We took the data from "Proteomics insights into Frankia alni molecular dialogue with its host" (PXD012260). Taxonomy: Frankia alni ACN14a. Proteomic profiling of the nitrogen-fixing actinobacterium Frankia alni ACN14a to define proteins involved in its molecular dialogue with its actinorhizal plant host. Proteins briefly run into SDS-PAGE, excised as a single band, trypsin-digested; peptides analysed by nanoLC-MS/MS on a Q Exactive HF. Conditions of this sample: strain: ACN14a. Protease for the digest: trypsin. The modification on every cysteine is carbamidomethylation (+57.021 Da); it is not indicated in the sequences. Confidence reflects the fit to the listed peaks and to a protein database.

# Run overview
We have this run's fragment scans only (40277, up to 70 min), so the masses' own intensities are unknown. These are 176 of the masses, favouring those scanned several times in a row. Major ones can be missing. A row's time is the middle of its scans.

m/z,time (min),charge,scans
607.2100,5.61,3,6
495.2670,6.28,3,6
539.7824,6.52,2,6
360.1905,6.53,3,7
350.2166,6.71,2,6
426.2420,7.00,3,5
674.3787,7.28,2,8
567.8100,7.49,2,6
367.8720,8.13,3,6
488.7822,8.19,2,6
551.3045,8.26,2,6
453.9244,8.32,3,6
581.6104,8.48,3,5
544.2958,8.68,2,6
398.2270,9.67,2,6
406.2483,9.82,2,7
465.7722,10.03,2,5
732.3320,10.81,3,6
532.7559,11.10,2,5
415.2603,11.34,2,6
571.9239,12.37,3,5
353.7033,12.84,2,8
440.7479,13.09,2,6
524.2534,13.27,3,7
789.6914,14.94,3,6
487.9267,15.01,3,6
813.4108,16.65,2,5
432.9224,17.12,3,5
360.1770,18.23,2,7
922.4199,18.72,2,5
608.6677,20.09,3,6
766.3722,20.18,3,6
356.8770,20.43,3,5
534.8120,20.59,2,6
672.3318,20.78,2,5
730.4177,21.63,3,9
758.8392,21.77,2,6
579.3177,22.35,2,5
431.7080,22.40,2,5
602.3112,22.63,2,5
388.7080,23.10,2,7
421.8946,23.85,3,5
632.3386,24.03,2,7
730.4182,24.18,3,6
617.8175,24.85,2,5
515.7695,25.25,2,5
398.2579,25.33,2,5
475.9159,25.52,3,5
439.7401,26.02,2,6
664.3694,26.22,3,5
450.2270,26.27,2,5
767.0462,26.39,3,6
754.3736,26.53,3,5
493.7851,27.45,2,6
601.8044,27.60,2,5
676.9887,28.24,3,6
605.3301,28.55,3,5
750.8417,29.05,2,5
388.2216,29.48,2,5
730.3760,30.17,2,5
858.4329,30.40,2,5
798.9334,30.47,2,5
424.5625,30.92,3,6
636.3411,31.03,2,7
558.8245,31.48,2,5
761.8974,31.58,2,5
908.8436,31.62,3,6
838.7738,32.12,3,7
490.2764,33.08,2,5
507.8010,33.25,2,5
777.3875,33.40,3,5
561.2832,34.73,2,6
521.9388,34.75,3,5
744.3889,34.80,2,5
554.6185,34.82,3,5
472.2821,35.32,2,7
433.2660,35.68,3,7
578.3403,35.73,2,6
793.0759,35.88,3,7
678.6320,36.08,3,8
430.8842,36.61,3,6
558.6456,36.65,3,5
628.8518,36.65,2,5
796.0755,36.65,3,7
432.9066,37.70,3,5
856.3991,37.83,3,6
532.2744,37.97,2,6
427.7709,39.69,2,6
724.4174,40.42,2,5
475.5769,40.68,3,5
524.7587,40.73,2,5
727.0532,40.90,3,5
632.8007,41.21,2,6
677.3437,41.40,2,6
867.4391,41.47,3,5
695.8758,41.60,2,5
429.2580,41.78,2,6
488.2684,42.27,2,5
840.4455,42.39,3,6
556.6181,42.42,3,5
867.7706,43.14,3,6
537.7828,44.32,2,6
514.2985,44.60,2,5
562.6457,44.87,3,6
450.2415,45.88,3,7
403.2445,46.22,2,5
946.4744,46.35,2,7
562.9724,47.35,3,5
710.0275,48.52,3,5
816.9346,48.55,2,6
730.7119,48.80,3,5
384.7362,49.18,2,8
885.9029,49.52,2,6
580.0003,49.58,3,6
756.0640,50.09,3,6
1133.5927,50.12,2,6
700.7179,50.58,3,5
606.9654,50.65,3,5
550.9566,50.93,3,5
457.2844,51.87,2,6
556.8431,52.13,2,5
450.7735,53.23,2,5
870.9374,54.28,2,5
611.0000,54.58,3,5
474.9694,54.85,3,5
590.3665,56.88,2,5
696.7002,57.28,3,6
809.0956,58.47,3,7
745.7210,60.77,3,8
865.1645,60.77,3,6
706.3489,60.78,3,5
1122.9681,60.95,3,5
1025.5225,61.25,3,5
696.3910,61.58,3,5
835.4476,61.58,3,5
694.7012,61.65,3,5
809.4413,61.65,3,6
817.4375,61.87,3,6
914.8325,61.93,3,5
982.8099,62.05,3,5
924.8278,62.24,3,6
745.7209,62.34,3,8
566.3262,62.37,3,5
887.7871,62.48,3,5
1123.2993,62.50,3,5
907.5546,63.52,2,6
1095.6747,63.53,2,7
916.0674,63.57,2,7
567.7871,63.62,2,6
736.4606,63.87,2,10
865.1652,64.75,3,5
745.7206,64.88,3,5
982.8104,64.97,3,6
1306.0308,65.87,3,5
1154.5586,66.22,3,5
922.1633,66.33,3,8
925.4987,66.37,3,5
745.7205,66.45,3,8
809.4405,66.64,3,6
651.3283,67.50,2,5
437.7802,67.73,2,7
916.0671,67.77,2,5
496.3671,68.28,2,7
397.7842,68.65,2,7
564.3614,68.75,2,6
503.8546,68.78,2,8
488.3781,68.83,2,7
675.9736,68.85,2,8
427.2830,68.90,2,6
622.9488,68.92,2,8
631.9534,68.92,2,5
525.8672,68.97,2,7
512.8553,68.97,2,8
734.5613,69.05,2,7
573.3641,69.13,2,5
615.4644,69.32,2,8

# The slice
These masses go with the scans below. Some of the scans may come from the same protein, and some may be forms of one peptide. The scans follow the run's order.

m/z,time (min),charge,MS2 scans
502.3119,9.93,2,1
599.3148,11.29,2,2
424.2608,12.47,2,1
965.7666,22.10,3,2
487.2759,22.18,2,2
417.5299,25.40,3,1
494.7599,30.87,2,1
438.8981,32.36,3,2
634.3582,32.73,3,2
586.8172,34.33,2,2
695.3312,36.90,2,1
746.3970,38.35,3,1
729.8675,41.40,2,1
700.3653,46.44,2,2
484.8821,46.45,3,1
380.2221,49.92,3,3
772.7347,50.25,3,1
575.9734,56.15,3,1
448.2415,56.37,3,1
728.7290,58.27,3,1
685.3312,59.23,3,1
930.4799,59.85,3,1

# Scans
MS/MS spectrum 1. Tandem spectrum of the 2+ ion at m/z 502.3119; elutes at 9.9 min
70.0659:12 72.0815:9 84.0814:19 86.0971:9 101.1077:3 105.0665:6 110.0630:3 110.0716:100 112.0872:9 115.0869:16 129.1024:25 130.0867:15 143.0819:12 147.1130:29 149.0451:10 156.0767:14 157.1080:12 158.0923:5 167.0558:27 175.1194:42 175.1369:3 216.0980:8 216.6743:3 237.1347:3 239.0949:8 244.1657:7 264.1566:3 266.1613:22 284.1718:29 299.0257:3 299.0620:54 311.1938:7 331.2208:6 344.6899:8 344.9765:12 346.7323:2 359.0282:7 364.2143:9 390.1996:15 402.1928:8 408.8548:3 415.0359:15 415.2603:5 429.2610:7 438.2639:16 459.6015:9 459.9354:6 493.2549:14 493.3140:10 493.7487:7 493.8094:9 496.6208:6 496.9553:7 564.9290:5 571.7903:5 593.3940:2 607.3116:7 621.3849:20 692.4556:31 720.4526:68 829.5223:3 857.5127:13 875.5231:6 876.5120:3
Fragment ions: 147.1130 (y1+ +K), 284.1718 (y2+ +H), 621.3849 (b5+), 311.1938 (b5++), 720.4526 (b6+ +V), 857.5127 (b7+ +H), 429.2610 (b7++), 129.1024 (y1-H2O+), 130.0867 (y1-NH3+), 266.1613 (y2-H2O+), 415.2603 (y7-H2O++), 692.4556 (a6+), 829.5223 (a7+), 237.1347 (int(VH)), 72.0815 (V immonium), 84.0814 (K-NH3 immonium), 86.0971 (L/I immonium), 101.1077 (K immonium), 110.0716 (H immonium), 112.0872 (R-NH3 immonium)
Proposed sequence: RHLTLVHK, probability 90%
From: Beta-Isopropylmalate dehydrogenase (leuB, Q0RDJ4)

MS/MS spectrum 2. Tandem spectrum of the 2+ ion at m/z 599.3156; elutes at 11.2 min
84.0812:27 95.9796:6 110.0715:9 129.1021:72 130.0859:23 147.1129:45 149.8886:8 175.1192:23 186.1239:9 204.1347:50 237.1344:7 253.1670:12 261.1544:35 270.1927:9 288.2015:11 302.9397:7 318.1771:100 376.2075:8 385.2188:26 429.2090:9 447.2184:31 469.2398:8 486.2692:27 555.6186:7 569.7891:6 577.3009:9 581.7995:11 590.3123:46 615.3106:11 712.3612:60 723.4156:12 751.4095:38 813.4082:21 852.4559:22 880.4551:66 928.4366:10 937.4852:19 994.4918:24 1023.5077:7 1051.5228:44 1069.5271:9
Fragment ions: 147.1129 (y1+ +K), 204.1347 (y2+ +G), 261.1544 (y3+ +G), 318.1771 (y4+ +G), 447.2184 (y5+ +E), 615.3106 (y7+ +PA), 712.3612 (y8+ +P), 813.4082 (y9+ +T), 928.4366 (y10+ +D), 270.1927 (b2+ +LR), 385.2188 (b3+ +D), 486.2692 (b4+ +T), 751.4095 (b7+ +PPA), 376.2075 (b7++), 880.4551 (b8+ +E), 937.4852 (b9+ +G), 469.2398 (b9++), 994.4918 (b10+ +G), 1051.5228 (b11+ +G), 129.1021 (y1-H2O+), 130.0859 (y1-NH3+), 186.1239 (y2-H2O+), 429.2090 (y5-H2O+), 253.1670 (b2-NH3+), 723.4156 (a7+), 852.4559 (a8+), 590.3123 (parent-H2O++), 84.0812 (K-NH3 immonium)
Proposed sequence: LRDTPPAEGGGK, probability 99%
From: Hydrolase (FRAAL6032, Q0RD18)

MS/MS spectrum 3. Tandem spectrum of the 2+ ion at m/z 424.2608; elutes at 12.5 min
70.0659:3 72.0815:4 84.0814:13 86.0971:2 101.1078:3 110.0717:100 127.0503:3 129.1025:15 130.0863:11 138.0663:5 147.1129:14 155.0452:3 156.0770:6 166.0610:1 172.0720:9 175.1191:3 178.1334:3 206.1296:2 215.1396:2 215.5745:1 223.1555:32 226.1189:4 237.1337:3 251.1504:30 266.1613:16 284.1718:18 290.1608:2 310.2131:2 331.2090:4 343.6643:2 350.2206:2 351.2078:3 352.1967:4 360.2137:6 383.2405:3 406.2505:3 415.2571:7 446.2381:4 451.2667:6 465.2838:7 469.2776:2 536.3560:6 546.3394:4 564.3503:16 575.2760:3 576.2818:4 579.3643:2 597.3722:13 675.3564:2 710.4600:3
Against scan 1, this peptide measures about 156.10 Da lighter. Shared peaks include that scan's y1+ and y2+. Shifted by that mass, divided by the ion's charge: that scan's b5+ to 465.2838 (b4+ here), b6+ to 564.3503 (b5+ here), b7++ to 351.2078 (b6++ here).
Fragment ions: 147.1129 (y1+ +K), 284.1718 (y2+ +H), 383.2405 (y3+ +V), 597.3722 (y5+ +TL), 710.4600 (y6+ +L), 251.1504 (b2+ +HL), 352.1967 (b3+ +T), 465.2838 (b4+ +L), 564.3503 (b5+ +V), 351.2078 (b6++ +H), 129.1025 (y1-H2O+), 130.0863 (y1-NH3+), 266.1613 (y2-H2O+), 579.3643 (y5-H2O+), 546.3394 (b5-H2O+), 223.1555 (a2+), 536.3560 (a5+), 415.2571 (parent-H2O++), 215.1396 (int(LT)), 237.1337 (int(VH)), 350.2206 (int(LVH)), 451.2667 (int(TLVH)), 72.0815 (V immonium), 84.0814 (K-NH3 immonium), 86.0971 (L/I immonium), 101.1078 (K immonium), 110.0717 (H immonium)
Proposed sequence: HLTLVHK, probability 99%
From: Beta-Isopropylmalate dehydrogenase (leuB, Q0RDJ4)

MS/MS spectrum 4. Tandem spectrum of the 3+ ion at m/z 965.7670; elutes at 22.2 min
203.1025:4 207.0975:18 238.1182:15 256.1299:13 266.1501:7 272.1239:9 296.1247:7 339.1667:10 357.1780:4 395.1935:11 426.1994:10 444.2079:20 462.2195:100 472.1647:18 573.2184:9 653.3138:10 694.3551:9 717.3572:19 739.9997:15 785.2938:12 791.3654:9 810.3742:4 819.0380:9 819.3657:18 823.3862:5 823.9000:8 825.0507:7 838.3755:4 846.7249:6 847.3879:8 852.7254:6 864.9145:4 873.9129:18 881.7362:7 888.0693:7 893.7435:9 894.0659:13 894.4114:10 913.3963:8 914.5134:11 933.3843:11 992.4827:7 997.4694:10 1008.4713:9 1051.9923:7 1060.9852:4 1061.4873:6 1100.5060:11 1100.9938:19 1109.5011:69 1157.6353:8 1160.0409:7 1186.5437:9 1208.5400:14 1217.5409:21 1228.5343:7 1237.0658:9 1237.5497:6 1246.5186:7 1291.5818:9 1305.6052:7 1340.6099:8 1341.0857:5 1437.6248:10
Fragment ions: 207.0975 (y2+ +TS), 462.2195 (y5+ +PGT), 933.3843 (y10+), 1246.5186 (y13+ +PDT), 1291.5818 (y28++), 893.7435 (y29+++ +P), 997.4694 (b11+), 1208.5400 (b14+ +PGG), 1305.6052 (b15+ +P), 653.3138 (b15++), 873.9129 (b19++), 1160.0409 (b25++), 1217.5409 (b26++ +D), 444.2079 (y5-H2O+), 296.1247 (b3-H2O+), 864.9145 (b19-H2O++), 238.1182 (int(GPT-H2O)), 256.1299 (int(GPT)), 266.1501 (int(PPA)), 357.1780 (int(PGTT)), 395.1935 (int(PPAE))
Proposed sequence: DTPPAEGGGKSPGGPTDKPDTPGDSDPGTTS, probability 90%
From: Hydrolase (FRAAL6032, Q0RD18)

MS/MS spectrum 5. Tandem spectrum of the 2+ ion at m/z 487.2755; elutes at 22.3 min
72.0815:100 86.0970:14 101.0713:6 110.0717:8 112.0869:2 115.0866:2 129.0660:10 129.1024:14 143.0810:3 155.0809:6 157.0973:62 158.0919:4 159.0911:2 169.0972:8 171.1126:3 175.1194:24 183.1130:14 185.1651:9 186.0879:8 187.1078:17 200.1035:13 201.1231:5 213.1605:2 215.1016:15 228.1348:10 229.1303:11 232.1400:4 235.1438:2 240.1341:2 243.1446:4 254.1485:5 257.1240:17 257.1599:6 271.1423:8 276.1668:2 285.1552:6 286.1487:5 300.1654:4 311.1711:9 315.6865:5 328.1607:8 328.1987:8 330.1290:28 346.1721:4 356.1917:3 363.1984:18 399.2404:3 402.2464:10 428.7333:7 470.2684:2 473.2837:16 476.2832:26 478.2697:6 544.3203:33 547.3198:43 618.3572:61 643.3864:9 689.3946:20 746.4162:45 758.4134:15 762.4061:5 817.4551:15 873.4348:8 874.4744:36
Fragment ions: 175.1194 (y1+ +R), 276.1668 (y2+ +T), 363.1984 (y3+ +S), 476.2832 (y4+ +L), 547.3198 (y5+ +A), 618.3572 (y6+ +A), 689.3946 (y7+ +A), 746.4162 (y8+ +G), 817.4551 (y9+ +A), 874.4744 (y10+ +G), 157.0973 (b2+ +VG), 228.1348 (b3+ +A), 285.1552 (b4+ +G), 356.1917 (b5+ +A), 158.0919 (y1-NH3+), 346.1721 (y3-NH3+), 428.7333 (y10-H2O++), 129.1024 (a2+), 257.1599 (a4+), 328.1987 (a5+), 478.2697 (parent-H2O++), 101.0713 (int(GA-CO)), 115.0866 (int(AA-CO)), 129.0660 (int(GA)), 143.0810 (int(AA)), 183.1130 (int(LS-H2O)), 186.0879 (int(GAG)), 200.1035 (int(AGA)), 201.1231 (int(LS)), 257.1240 (int(GAGA)), 271.1423 (int(AGAA)), 72.0815 (V immonium), 86.0970 (L/I immonium), 112.0869 (R-NH3 immonium)
Proposed sequence: VGAGAAALSTR, probability 99%
From: Beta-Isopropylmalate dehydrogenase (leuB, Q0RDJ4)

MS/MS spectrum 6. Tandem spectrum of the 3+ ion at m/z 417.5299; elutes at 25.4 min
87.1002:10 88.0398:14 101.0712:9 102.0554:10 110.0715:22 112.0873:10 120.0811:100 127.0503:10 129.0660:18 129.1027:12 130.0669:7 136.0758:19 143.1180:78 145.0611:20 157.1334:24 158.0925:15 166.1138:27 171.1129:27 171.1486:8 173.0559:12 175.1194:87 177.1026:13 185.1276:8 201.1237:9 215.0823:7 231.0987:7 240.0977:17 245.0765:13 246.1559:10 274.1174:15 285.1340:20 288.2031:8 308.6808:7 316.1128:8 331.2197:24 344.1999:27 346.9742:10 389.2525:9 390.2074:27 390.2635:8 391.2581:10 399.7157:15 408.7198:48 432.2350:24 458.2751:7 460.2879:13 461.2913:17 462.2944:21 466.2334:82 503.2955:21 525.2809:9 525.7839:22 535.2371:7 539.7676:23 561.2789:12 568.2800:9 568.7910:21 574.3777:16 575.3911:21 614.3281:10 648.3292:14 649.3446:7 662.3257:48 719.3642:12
Fragment ions: 175.1194 (y1+ +R), 331.2197 (y2+ +R), 166.1138 (y2++), 308.6808 (y5++ +AVD), 344.1999 (y6++ +A), 408.7198 (y7++ +E), 466.2334 (y8++ +D), 539.7676 (y9++ +F), 568.2800 (y10++ +G), 173.0559 (b2+ +DG), 158.0925 (y1-NH3+), 399.7157 (y7-H2O++), 88.0398 (a1+), 145.0611 (a2+), 143.1180 (int(AV-CO)), 171.1129 (int(AV)), 245.0765 (int(DE)), 316.1128 (int(DEA)), 102.0554 (E immonium), 112.0873 (R-NH3 immonium), 120.0811 (F immonium)
Proposed sequence: DGFDEAAVDRR, probability 99%
From: Oxidoreductase (FRAAL1259, Q0RRA0)

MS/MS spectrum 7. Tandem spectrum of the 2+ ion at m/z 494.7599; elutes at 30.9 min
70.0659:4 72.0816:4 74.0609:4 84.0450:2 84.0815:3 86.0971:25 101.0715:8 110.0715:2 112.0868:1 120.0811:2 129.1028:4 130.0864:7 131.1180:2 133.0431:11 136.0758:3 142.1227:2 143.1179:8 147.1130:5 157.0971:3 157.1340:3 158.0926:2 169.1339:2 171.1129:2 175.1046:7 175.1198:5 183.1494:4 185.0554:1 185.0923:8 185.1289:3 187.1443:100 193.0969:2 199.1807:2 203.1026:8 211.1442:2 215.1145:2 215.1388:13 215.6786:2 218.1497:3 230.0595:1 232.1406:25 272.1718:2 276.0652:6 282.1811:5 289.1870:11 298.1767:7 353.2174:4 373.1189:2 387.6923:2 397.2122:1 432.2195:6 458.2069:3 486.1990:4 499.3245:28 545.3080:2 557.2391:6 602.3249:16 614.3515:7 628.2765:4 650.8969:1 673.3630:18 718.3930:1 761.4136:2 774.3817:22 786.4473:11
Fragment ions: 147.1130 (y1+ +K), 218.1497 (y2+ +A), 289.1870 (y3+ +A), 499.3245 (y5+ +PI), 614.3515 (y6+ +D), 774.3817 (y7+ +C), 387.6923 (y7++), 215.1388 (b2+ +TL), 129.1028 (y1-H2O+), 130.0864 (y1-NH3+), 74.0609 (a1+), 187.1443 (a2+), 157.1340 (int(IA-CO)), 183.1494 (int(PI-CO)), 185.1289 (int(IA)), 211.1442 (int(PI)), 276.0652 (int(CD)), 282.1811 (int(PIA)), 353.2174 (int(PIAA)), 373.1189 (int(CDP)), 486.1990 (int(LCDP)), 70.0659 (P immonium), 84.0815 (K-NH3 immonium), 86.0971 (L/I immonium), 133.0431 (C(cam) immonium)
Proposed sequence: TLCDPIAAK, probability 99%
From: Hydrolase (FRAAL6032, Q0RD18)
Further peaks fit a co-eluting peptide: TTLAGLGAER/2 at m/z 494.78, with 175.1198 (y1+), 203.1026 (b2+), 432.2195 (y4+), 545.3080 (y5+), 602.3249 (y6+), 673.3630 (y7+), 786.4473 (y8+)

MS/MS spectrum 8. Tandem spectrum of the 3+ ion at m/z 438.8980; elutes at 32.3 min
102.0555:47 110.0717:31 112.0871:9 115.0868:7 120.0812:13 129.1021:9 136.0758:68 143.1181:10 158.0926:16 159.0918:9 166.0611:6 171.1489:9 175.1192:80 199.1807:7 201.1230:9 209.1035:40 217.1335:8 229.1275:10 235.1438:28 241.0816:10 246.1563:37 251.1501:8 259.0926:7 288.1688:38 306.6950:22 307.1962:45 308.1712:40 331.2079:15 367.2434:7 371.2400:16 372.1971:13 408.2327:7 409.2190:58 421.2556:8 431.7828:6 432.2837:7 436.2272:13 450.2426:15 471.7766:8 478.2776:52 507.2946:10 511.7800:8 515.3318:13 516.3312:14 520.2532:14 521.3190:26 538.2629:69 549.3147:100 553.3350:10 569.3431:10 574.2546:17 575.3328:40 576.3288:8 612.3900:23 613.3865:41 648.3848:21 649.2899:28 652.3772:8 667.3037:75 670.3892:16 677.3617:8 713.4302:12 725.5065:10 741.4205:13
Fragment ions: 175.1192 (y1+ +R), 246.1563 (y2+ +A), 409.2190 (y3+ +Y), 538.2629 (y4+ +E), 667.3037 (y5+ +E), 209.1035 (b2+ +AH), 308.1712 (b3+ +V), 421.2556 (b4+ +L), 478.2776 (b5+ +G), 549.3147 (b6+ +A), 648.3848 (b7+ +V), 158.0926 (y1-NH3+), 229.1275 (y2-NH3+), 520.2532 (y4-H2O+), 649.2899 (y5-H2O+), 521.3190 (a6+), 241.0816 (int(EE-H2O)), 259.0926 (int(EE)), 102.0555 (E immonium), 110.0717 (H immonium), 112.0871 (R-NH3 immonium), 136.0758 (Y immonium)
Proposed sequence: AHVLGAVEEYAR, probability 99%
From: Hydrolase (FRAAL6032, Q0RD18)

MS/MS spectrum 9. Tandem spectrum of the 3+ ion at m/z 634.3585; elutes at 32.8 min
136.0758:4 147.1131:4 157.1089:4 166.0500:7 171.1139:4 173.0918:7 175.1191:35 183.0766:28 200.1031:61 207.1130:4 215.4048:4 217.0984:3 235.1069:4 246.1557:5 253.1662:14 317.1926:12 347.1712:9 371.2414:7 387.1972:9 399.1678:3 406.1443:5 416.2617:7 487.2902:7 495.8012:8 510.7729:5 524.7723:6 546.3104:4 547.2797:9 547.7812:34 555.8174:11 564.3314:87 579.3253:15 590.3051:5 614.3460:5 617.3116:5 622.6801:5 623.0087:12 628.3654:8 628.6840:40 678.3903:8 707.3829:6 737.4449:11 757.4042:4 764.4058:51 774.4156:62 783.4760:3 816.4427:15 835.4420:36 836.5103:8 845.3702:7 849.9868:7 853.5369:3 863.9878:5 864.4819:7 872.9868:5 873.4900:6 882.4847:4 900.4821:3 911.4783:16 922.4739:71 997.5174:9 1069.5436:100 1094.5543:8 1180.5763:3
Fragment ions: 175.1191 (y1+ +R), 371.2414 (y3+ +PV), 853.5369 (y7+), 495.8012 (y8++ +H), 564.3314 (y9++ +H), 678.3903 (y11++ +LD), 816.4427 (y13++ +FE), 546.3104 (b4+), 774.4156 (b6+ +LD), 911.4783 (b7+ +H), 524.7723 (b8++ +H), 863.9878 (b14++), 157.1089 (y1-H2O+), 737.4449 (y6-NH3+), 836.5103 (y7-NH3+), 487.2902 (y8-NH3++), 555.8174 (y9-NH3++), 253.1662 (b2-NH3+), 757.4042 (b12-NH3++), 628.3654 (parent-H2O+++), 628.6840 (parent-NH3+++), 864.4819 (b14++ isotope)
Proposed sequence: LRFELDHHVNLRPVR, probability 99%
From: Beta-Isopropylmalate dehydrogenase (leuB, Q0RDJ4)
Further peaks fit a co-eluting peptide: AQFSAGQYVAAR/2 at m/z 634.82, with 200.1031 (b2+), 246.1557 (y2+), 317.1926 (y3+), 347.1712 (b3+), 416.2617 (y4+), 579.3253 (y5+), 707.3829 (y6+), 764.4058 (y7+), 835.4420 (y8+), 922.4739 (y9+), 1069.5436 (y10+)

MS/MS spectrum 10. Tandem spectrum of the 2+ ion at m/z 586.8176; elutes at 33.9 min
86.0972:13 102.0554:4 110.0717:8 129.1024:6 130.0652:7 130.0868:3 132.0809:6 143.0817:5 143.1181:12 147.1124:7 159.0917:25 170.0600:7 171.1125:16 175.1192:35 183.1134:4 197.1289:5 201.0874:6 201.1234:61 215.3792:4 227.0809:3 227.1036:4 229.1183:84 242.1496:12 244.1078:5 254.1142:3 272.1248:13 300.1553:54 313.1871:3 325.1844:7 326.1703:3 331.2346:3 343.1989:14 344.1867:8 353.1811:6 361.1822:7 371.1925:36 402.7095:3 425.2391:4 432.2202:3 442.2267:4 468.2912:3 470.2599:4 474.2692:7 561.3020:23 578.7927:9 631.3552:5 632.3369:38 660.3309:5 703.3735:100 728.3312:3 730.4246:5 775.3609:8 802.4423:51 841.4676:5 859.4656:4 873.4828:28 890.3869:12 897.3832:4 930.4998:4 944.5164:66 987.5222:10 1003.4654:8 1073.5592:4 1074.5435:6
Fragment ions: 175.1192 (y1+ +R), 361.1822 (y3+ +AD), 474.2692 (y4+ +L), 561.3020 (y5+ +S), 632.3369 (y6+ +A), 703.3735 (y7+ +A), 802.4423 (y8+ +V), 873.4828 (y9+ +A), 944.5164 (y10+ +A), 1073.5592 (y11+ +E), 229.1183 (b2+ +VE), 300.1553 (b3+ +A), 371.1925 (b4+ +A), 470.2599 (b5+ +V), 353.1811 (b4-H2O+), 201.1234 (a2+), 343.1989 (a4+), 143.0817 (int(AA)), 143.1181 (int(AV-CO)), 171.1125 (int(AV)), 201.0874 (int(EA)), 242.1496 (int(AAV)), 254.1142 (int(EAA-H2O)), 272.1248 (int(EAA)), 313.1871 (int(AAVA)), 86.0972 (L/I immonium), 102.0554 (E immonium)
Proposed sequence: VEAAVAASLADR, probability 99%
From: Beta-Isopropylmalate dehydrogenase (leuB, Q0RDJ4)
Further peaks fit a co-eluting peptide: WGAEVYHALK/2 at m/z 587.31, with 147.1124 (y1+), 244.1078 (b2+), 331.2346 (y3+), 468.2912 (y4+), 631.3552 (y5+), 730.4246 (y6+), 859.4656 (y7+), 930.4998 (y8+), 987.5222 (y9+)

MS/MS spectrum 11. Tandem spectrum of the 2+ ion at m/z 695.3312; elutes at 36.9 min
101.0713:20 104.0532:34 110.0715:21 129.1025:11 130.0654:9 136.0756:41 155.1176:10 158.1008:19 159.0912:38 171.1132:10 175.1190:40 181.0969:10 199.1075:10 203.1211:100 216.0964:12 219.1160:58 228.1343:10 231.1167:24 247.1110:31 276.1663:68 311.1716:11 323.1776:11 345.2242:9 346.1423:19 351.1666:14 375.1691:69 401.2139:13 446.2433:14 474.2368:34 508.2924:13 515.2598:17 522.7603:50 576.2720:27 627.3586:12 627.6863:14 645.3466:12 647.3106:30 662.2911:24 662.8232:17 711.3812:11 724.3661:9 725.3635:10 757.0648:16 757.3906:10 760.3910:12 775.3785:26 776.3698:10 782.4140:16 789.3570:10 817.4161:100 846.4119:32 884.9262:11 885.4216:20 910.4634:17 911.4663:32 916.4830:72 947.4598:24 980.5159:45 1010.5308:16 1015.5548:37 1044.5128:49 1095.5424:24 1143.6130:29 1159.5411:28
Fragment ions: 175.1190 (y1+ +R), 401.2139 (y3+ +PE), 515.2598 (y4+ +N), 662.2911 (y5+ +M[Oxidation]), 775.3785 (y6+ +L), 846.4119 (y7+ +A), 947.4598 (y8+ +T), 474.2368 (y8++), 1044.5128 (y9+ +P), 522.7603 (y9++), 1159.5411 (y10+ +D), 231.1167 (b2+ +MV), 346.1423 (b3+ +D), 711.3812 (y6-CH4SO+), 782.4140 (y7-CH4SO+), 980.5159 (y9-CH4SO+), 1095.5424 (y10-CH4SO+), 203.1211 (a2+), 375.1691 (int(LM[Oxidation]N)), 104.0532 (M immonium)
Proposed sequence: MVDPTALM[Oxidation]NPER, probability 99%
From: Hydrolase (FRAAL6032, Q0RD18)

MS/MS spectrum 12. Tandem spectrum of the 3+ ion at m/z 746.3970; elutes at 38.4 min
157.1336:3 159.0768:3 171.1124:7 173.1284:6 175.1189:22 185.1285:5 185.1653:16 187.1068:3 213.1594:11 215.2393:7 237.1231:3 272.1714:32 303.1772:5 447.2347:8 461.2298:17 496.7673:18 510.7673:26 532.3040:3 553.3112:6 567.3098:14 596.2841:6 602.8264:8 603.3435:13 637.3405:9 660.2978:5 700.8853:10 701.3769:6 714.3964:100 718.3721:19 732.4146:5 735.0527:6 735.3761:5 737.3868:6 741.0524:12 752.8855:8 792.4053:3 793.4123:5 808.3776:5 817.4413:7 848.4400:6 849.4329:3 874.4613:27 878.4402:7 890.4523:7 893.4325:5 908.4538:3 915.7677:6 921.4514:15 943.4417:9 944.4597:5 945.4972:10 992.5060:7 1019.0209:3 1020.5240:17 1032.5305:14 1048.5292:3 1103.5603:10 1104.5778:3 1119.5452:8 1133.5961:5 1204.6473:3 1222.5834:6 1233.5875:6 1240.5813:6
Fragment ions: 532.3040 (y5+), 603.3435 (y6+ +A), 718.3721 (y7+ +D), 817.4413 (y8+ +V), 874.4613 (y9+ +G), 945.4972 (y10+ +A), 1032.5305 (y11+ +S), 1103.5603 (y12+ +A), 213.1594 (b2+ +IV), 921.4514 (b8+), 461.2298 (b8++), 1020.5240 (b9+ +V), 510.7673 (b9++), 1133.5961 (b10+ +L), 567.3098 (b10++), 1204.6473 (b11+ +A), 602.8264 (b11++), 637.3405 (b12-H2O++), 944.4597 (b19-H2O++), 185.1653 (a2+)
Proposed sequence: IVETHHGFVLASAGVDASNIAK selected as M+1, probability 99%
From: Oxidoreductase (FRAAL1259, Q0RRA0)

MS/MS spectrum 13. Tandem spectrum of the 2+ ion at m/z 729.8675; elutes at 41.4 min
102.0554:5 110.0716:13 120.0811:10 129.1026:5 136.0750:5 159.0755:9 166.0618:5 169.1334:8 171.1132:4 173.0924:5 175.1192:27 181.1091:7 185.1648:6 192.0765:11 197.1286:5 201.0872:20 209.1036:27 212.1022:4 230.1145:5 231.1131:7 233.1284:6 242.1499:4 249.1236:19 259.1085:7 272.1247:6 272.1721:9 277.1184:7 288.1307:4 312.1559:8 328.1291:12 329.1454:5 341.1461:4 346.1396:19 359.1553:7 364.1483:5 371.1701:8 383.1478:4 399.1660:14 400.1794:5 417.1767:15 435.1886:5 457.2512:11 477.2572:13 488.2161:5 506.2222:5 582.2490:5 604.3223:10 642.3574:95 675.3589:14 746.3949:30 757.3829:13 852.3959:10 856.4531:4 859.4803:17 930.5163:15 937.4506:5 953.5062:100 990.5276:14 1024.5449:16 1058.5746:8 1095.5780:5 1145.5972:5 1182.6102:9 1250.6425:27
Fragment ions: 175.1192 (y1+ +R), 642.3574 (y6+), 757.3829 (y7+ +D), 856.4531 (y8+ +V), 953.5062 (y9+ +P), 477.2572 (y9++), 1024.5449 (y10+ +A), 1095.5780 (y11+ +A), 1182.6102 (y12+ +S), 277.1184 (b2+ +EF), 364.1483 (b3+ +S), 435.1886 (b4+ +A), 506.2222 (b5+ +A), 259.1085 (b2-H2O+), 346.1396 (b3-H2O+), 417.1767 (b4-H2O+), 488.2161 (b5-H2O+), 102.0554 (a1+), 249.1236 (a2+), 159.0755 (int(SA)), 169.1334 (int(PV-CO)), 171.1132 (int(AV)), 197.1286 (int(PV)), 212.1022 (int(SAA-H2O)), 230.1145 (int(SAA)), 242.1499 (int(AAV)), 312.1559 (int(PVD)), 120.0811 (F immonium)
Proposed sequence: EFSAAPVDPAAVER, probability 99%
From: Oxidoreductase (FRAAL1259, Q0RRA0)

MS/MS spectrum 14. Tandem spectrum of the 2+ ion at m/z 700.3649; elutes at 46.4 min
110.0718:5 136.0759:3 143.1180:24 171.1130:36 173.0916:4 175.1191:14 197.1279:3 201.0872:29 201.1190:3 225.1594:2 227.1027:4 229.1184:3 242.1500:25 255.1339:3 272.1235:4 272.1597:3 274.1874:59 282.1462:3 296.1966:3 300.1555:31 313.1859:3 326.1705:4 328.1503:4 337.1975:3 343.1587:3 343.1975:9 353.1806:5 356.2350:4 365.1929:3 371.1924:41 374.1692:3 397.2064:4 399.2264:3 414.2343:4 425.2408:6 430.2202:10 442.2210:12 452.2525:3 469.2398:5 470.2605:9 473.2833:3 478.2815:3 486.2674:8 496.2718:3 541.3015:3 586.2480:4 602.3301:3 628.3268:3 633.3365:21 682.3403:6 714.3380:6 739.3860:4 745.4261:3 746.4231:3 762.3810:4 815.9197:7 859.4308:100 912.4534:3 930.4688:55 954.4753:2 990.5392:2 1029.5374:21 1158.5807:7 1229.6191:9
Fragment ions: 175.1191 (y1+ +R), 274.1874 (y2+ +V), 486.2674 (y4+ +PD), 633.3365 (y5+ +F), 762.3810 (y6+ +E), 859.4308 (y7+ +P), 430.2202 (y7++), 930.4688 (y8+ +A), 1029.5374 (y9+ +V), 1158.5807 (y10+ +E), 1229.6191 (y11+ +A), 171.1130 (b2+ +AV), 242.1500 (b3+ +A), 371.1924 (b4+ +E), 470.2605 (b5+ +V), 541.3015 (b6+ +A), 469.2398 (y4-NH3+), 912.4534 (y8-H2O+), 353.1806 (b4-H2O+), 452.2525 (b5-H2O+), 143.1180 (a2+), 343.1975 (a4+), 173.0916 (int(AE-CO)), 201.0872 (int(AE)), 227.1027 (int(PE)), 229.1184 (int(EV)), 282.1462 (int(VAE-H2O)), 300.1555 (int(VAE)), 374.1692 (int(PEF)), 397.2064 (int(EVAP)), 399.2264 (int(VAEV)), 586.2480 (int(PEFPD))
Proposed sequence: AVAEVAPEFPDVR, probability 99%
From: Beta-Isopropylmalate dehydrogenase (leuB, Q0RDJ4)

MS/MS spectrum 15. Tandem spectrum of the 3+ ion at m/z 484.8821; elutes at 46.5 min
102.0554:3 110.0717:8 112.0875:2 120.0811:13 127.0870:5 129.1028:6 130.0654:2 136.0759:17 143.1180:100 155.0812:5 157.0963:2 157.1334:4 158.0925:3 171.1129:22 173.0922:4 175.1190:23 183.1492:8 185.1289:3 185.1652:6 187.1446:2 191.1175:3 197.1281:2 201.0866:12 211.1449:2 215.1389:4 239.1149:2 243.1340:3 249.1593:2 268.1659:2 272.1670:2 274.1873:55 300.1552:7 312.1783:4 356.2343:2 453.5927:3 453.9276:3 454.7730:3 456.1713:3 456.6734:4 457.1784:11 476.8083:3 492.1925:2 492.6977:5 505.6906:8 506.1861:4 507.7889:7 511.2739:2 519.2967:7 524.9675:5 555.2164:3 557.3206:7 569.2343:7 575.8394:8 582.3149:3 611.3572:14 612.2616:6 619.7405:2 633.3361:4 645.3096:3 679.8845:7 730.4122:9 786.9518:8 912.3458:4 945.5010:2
Compared with scan 14, the neutral mass is about 52.91 Da heavier. The peaks in common include that scan's b2+, y1+, y2+ and y5+. Shifted by that mass, divided by the ion's charge: that scan's y7+ to 912.3458, y7++ to 456.6734.
Fragment ions: 175.1190 (y1+ +R), 274.1873 (y2+ +V), 633.3361 (y5+ +FPD), 912.3458 (y7+ +PE[Cation:Fe]), 456.6734 (y7++), 492.1925 (y8++ +A), 171.1129 (b2+ +AV), 158.0925 (y1-NH3+), 143.1180 (a2+), 173.0922 (int(AE-CO)), 201.0866 (int(AE)), 268.1659 (int(VAP)), 300.1552 (int(VAE)), 102.0554 (E immonium), 112.0875 (R-NH3 immonium), 120.0811 (F immonium)
Proposed sequence: AVAEVAPEFPDVR plus an iron(III) ion in place of three protons (+52.911 Da), site not determined, probability 90%
From: Beta-Isopropylmalate dehydrogenase (leuB, Q0RDJ4)

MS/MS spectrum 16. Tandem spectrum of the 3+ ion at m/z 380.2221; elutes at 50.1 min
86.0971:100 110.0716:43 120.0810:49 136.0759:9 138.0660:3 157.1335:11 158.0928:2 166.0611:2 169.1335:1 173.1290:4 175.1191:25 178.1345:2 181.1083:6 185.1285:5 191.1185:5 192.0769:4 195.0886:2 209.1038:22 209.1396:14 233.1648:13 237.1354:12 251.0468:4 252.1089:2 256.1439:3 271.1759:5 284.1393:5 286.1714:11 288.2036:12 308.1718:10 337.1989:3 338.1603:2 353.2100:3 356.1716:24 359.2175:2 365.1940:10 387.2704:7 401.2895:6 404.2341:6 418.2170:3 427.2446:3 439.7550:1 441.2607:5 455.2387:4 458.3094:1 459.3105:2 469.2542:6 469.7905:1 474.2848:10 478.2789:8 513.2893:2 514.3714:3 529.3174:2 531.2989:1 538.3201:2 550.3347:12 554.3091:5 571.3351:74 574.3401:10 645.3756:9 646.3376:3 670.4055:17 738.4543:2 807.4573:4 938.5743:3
Fragment ions: 175.1191 (y1+ +R), 288.2036 (y2+ +L), 474.2848 (y3+ +W), 571.3351 (y4+ +P), 286.1714 (y4++), 670.4055 (y5+ +V), 807.4573 (y6+ +H), 404.2341 (y6++), 439.7550 (y7++ +A), 513.2893 (y8++ +F), 469.2542 (b4+), 158.0928 (y1-NH3+), 271.1759 (y2-NH3+), 554.3091 (y4-NH3+), 233.1648 (a2+), 441.2607 (a4+), 181.1083 (int(AH-CO)), 209.1038 (int(AH)), 209.1396 (int(HV-CO)), 237.1354 (int(HV)), 256.1439 (int(PW-CO)), 284.1393 (int(PW)), 308.1718 (int(AHV)), 356.1716 (int(FAH)), 455.2387 (int(FAHV)), 86.0971 (L/I immonium), 110.0716 (H immonium), 120.0810 (F immonium)
Proposed sequence: LFAHVPWLR, probability 99%
From: Hydrolase (FRAAL6032, Q0RD18)
Further peaks fit a co-eluting peptide: HGGILLYVLR/3 at m/z 380.90, with 195.0886 (b2+), 252.1089 (b3+), 365.1940 (b4+), 387.2704 (y3+), 478.2789 (b5+), 550.3347 (y4+)

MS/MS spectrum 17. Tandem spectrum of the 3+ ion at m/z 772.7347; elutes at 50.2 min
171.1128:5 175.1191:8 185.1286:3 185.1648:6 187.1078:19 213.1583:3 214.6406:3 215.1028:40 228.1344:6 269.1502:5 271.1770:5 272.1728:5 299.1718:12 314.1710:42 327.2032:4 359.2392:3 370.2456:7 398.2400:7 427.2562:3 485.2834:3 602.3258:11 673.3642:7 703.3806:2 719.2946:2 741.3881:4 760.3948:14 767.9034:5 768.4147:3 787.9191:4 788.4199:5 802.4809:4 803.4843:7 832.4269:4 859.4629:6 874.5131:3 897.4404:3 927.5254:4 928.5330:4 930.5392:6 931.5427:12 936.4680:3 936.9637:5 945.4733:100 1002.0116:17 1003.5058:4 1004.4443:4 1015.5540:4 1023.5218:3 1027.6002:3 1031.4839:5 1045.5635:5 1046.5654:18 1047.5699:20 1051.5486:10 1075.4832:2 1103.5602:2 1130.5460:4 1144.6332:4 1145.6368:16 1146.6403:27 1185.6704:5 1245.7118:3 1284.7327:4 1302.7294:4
Fragment ions: 175.1191 (y1+ +R), 359.2392 (y3+ +AL), 602.3258 (y6+ +GGE), 673.3642 (y7+ +A), 760.3948 (y8+ +S), 859.4629 (y9+ +V), 1015.5540 (y11+ +GV), 703.3806 (y14++ +RYA), 767.9034 (y15++ +E), 832.4269 (y16++ +E), 945.4733 (y18++ +PE), 1002.0116 (y19++ +I), 1051.5486 (y20++ +V), 215.1028 (b2+ +DV), 314.1710 (b3+ +V), 427.2562 (b4+ +I), 271.1770 (y2-NH3+), 936.4680 (y18-H2O++), 936.9637 (y18-NH3++), 187.1078 (a2+), 185.1286 (int(AL)), 185.1648 (int(VI-CO)), 213.1583 (int(VI)), 228.1344 (int(AGV)), 327.2032 (int(AGVV))
Proposed sequence: DVVIPEEERYAGVVSAGGEALR, probability 99%
From: Acyl-CoA dehydrogenase (FRAAL4882, Q0RG66)

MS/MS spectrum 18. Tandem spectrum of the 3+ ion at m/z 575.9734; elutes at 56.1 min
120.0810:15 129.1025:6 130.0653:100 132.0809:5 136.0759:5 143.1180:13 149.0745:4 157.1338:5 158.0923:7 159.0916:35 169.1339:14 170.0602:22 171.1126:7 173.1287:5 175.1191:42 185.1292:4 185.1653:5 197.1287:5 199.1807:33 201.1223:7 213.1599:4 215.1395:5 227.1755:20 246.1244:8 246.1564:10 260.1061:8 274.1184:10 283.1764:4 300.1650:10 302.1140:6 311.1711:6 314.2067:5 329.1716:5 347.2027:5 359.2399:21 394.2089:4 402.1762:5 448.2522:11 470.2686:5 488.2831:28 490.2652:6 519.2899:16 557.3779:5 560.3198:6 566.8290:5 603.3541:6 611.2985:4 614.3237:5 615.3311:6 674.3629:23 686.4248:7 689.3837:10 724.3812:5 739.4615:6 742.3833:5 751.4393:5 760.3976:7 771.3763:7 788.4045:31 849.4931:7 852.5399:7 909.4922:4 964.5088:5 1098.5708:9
Fragment ions: 175.1191 (y1+ +R), 246.1564 (y2+ +A), 359.2399 (y3+ +L), 488.2831 (y4+ +E), 674.3629 (y5+ +W), 788.4045 (y6+ +N), 1098.5708 (y10+), 227.1755 (b2+ +LL), 314.2067 (b3+ +S), 742.3833 (b7+), 158.0923 (y1-NH3+), 470.2686 (y4-H2O+), 329.1716 (y5-NH3++), 771.3763 (y6-NH3+), 724.3812 (b7-H2O+), 199.1807 (a2+), 157.1338 (int(LA-CO)), 169.1339 (int(PV-CO)), 173.1287 (int(LS-CO)), 185.1292 (int(LA)), 197.1287 (int(PV)), 201.1223 (int(LS)), 246.1244 (int(SW-CO)), 274.1184 (int(SW)), 311.1711 (int(PVN)), 402.1762 (int(SWQ)), 159.0916 (W immonium)
Proposed sequence: LLSWQGGPVNWELAR, probability 99%
From: Hydrolase (FRAAL6032, Q0RD18)

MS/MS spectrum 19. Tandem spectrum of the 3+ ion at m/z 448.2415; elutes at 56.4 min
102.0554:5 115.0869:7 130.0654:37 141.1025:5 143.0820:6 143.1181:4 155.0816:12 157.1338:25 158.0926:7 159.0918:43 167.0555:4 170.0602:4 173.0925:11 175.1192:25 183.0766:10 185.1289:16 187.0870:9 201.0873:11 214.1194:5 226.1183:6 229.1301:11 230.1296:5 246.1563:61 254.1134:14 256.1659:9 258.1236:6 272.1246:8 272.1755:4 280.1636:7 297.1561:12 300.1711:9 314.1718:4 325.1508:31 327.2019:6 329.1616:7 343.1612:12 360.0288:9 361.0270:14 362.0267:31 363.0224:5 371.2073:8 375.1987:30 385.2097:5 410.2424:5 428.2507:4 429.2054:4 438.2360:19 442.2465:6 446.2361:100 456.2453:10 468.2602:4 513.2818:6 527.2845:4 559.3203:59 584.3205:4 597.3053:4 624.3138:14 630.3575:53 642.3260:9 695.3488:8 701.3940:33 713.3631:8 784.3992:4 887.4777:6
Fragment ions: 175.1192 (y1+ +R), 246.1563 (y2+ +A), 375.1987 (y3+ +E), 446.2361 (y4+ +A), 559.3203 (y5+ +L), 280.1636 (y5++), 630.3575 (y6+ +A), 701.3940 (y7+ +A), 887.4777 (y8+ +W), 201.0873 (b2+ +EA), 272.1246 (b3+ +A), 343.1612 (b4+ +A), 456.2453 (b5+ +L), 642.3260 (b6+ +W), 713.3631 (b7+ +A), 784.3992 (b8+ +A), 158.0926 (y1-NH3+), 229.1301 (y2-NH3+), 429.2054 (y4-NH3+), 183.0766 (b2-H2O+), 254.1134 (b3-H2O+), 325.1508 (b4-H2O+), 438.2360 (b5-H2O+), 624.3138 (b6-H2O+), 695.3488 (b7-H2O+), 102.0554 (a1+), 173.0925 (a2+), 428.2507 (a5+), 115.0869 (int(AA-CO)), 143.0820 (int(AA)), 157.1338 (int(AL-CO)), 185.1289 (int(AL)), 214.1194 (int(AAA)), 230.1296 (int(WA-CO)), 256.1659 (int(AAL)), 258.1236 (int(WA)), 272.1755 (int(LW-CO)), 300.1711 (int(LW)), 314.1718 (int(LAE)), 327.2019 (int(AAAL)), 329.1616 (int(WAA)), 371.2073 (int(ALW)), 385.2097 (int(ALAE)), 442.2465 (int(AALW)), 159.0918 (W immonium)
Proposed sequence: EAAALWAALAEAR, probability 99%
From: Hydrolase (FRAAL6032, Q0RD18)

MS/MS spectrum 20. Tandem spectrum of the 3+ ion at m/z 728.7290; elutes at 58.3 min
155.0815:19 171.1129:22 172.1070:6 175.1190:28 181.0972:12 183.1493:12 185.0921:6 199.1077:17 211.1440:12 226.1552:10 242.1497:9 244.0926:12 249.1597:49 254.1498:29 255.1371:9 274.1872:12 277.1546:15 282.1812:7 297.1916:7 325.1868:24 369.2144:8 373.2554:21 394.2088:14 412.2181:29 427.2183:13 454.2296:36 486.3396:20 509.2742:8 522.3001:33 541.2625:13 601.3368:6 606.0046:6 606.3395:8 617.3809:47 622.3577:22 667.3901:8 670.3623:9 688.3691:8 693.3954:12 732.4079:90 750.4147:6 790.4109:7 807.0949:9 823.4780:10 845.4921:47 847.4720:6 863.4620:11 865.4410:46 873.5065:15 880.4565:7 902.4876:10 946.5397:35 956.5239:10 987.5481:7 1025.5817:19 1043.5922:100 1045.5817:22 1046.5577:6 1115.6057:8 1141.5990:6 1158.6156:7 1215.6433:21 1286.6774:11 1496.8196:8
Fragment ions: 175.1190 (y1+ +R), 274.1872 (y2+ +V), 373.2554 (y3+ +V), 486.3396 (y4+ +I), 617.3809 (y5+ +M), 732.4079 (y6+ +D), 845.4921 (y7+ +I), 946.5397 (y8+ +T), 1043.5922 (y9+ +P), 522.3001 (y9++), 1158.6156 (y10+ +D), 1215.6433 (y11+ +G), 1286.6774 (y12+ +A), 1496.8196 (y14+ +PL), 277.1546 (b2+ +LY), 601.3368 (b6+), 688.3691 (b7+ +S), 1141.5990 (b12+), 1025.5817 (y9-H2O+), 670.3623 (b7-H2O+), 249.1597 (a2+), 155.0815 (int(PG)), 171.1129 (int(VA)), 181.0972 (int(PT-H2O)), 183.1493 (int(PL-CO)), 185.0921 (int(SP)), 199.1077 (int(PT)), 211.1440 (int(PL)), 242.1497 (int(LAG)), 244.0926 (int(AGD)), 254.1498 (int(PGV)), 282.1812 (int(PLA)), 325.1868 (int(PGVA)), 369.2144 (int(ASPL)), 412.2181 (int(PGVAS)), 427.2183 (int(DPTI)), 454.2296 (int(PLAGD)), 509.2742 (int(PGVASP))
Proposed sequence: LYPGVASPLAGDPTIDMIVVR, probability 99%
From: Beta-Isopropylmalate dehydrogenase (leuB, Q0RDJ4)

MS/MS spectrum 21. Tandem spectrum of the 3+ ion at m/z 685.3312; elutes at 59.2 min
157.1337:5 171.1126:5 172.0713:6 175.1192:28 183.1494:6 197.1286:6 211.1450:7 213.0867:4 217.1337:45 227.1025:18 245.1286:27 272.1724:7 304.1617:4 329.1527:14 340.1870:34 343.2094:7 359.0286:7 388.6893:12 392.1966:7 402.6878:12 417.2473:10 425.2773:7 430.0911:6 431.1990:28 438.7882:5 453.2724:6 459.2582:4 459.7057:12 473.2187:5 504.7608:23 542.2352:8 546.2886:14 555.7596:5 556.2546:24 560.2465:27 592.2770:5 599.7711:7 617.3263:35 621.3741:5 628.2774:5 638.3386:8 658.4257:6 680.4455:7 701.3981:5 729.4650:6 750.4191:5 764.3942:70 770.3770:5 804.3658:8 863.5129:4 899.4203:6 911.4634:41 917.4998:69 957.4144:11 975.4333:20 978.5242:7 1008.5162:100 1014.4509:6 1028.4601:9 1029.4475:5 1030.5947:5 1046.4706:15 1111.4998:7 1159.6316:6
Fragment ions: 175.1192 (y1+ +R), 304.1617 (y2+ +E), 417.2473 (y3+ +L), 546.2886 (y4+ +E), 617.3263 (y5+ +A), 764.3942 (y6+ +F), 911.4634 (y7+ +F), 1008.5162 (y8+ +P), 504.7608 (y8++), 560.2465 (b7+), 804.3658 (b9+ +PF), 975.4333 (b12+ +GGG), 1046.4706 (b13+ +A), 542.2352 (b7-H2O+), 957.4144 (b12-H2O+), 1028.4601 (b13-H2O+), 172.0713 (int(GGG)), 217.1337 (int(PF-CO)), 245.1286 (int(PF)), 392.1966 (int(PFF)), 473.2187 (int(PFGGGG)), 592.2770 (int(PFFAE))
Proposed sequence: SPFGGGGPFGGGAPFFAELER, probability 98%
From: Hydrolase (FRAAL6032, Q0RD18)

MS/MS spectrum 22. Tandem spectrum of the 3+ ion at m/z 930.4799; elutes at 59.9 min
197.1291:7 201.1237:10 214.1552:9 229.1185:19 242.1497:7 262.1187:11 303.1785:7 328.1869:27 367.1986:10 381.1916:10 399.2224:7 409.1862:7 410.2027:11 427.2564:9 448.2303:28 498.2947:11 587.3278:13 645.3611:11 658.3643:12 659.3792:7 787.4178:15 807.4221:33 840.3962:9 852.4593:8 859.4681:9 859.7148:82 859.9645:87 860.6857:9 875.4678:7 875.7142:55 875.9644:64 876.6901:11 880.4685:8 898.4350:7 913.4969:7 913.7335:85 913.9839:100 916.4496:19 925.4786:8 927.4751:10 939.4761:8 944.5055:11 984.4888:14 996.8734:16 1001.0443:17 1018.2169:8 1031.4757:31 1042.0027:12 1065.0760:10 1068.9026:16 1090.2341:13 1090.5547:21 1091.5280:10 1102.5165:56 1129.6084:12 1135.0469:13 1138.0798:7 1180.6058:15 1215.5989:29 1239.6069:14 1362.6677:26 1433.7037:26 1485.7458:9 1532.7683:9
Fragment ions: 840.3962 (y8+), 1090.5547 (y10+ +HL), 1180.6058 (y23++), 242.1497 (b2+ +QL), 410.2027 (b4-H2O+), 214.1552 (a2+)
Proposed sequence: QLADPTATVASVAMLLDHLGHAEEAAR selected as M+2, probability 60%
From: Beta-Isopropylmalate dehydrogenase (leuB, Q0RDJ4), if the peptide is right

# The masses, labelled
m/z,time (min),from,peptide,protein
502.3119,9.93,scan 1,RHLTLVHK,leuB
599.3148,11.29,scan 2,LRDTPPAEGGGK,Hydrolase (Q0RD18)
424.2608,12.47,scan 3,HLTLVHK,leuB
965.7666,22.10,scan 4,DTPPAEGGGKSPGGPTDKPDTPGDSDPGTTS,Hydrolase (Q0RD18)
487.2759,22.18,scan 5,VGAGAAALSTR,leuB
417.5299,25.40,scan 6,DGFDEAAVDRR,Oxidoreductase (Q0RRA0)
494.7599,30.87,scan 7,TLCDPIAAK,Hydrolase (Q0RD18)
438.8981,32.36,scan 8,AHVLGAVEEYAR,Hydrolase (Q0RD18)
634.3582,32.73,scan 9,LRFELDHHVNLRPVR,leuB
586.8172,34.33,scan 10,VEAAVAASLADR,leuB
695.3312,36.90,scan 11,MVDPTALM[Oxidation]NPER,Hydrolase (Q0RD18)
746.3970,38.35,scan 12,IVETHHGFVLASAGVDASNIAK selected as M+1,Oxidoreductase (Q0RRA0)
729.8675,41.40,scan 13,EFSAAPVDPAAVER,Oxidoreductase (Q0RRA0)
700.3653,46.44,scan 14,AVAEVAPEFPDVR,leuB
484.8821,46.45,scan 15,"AVAEVAPEFPDVR plus an iron(III) ion in place of three protons (+52.911 Da), site not determined",leuB
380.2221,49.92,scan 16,LFAHVPWLR,Hydrolase (Q0RD18)
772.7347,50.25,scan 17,DVVIPEEERYAGVVSAGGEALR,Acyl-CoA dehydrogenase (Q0RG66)
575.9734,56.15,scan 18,LLSWQGGPVNWELAR,Hydrolase (Q0RD18)
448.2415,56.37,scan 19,EAAALWAALAEAR,Hydrolase (Q0RD18)
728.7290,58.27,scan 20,LYPGVASPLAGDPTIDMIVVR,leuB
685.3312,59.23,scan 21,SPFGGGGPFGGGAPFFAELER,Hydrolase (Q0RD18)
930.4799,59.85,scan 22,QLADPTATVASVAMLLDHLGHAEEAAR selected as M+2 (uncertain),"leuB, if the peptide is right"

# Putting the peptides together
- Scans 1, 3, 5, 9, 10, 14, 15 and 20: 7 peptides of Beta-Isopropylmalate dehydrogenase (leuB, Q0RDJ4). These scans cover residues 82-117, 168-175, 189-201 and 304-326 of its 338 residues. Scan 22 may belong here too.
- Scans 2, 4, 7, 8, 11, 16, 18, 19 and 21: 9 peptides of Hydrolase (FRAAL6032, Q0RD18). These scans cover residues 21-56, 120-128, 253-273, 288-299, 386-398 and 444-476 of its 476 residues.
- Scans 6, 12 and 13: 3 peptides of Oxidoreductase (FRAAL1259, Q0RRA0). These scans cover residues 82-103, 250-263 and 307-317 of its 431 residues.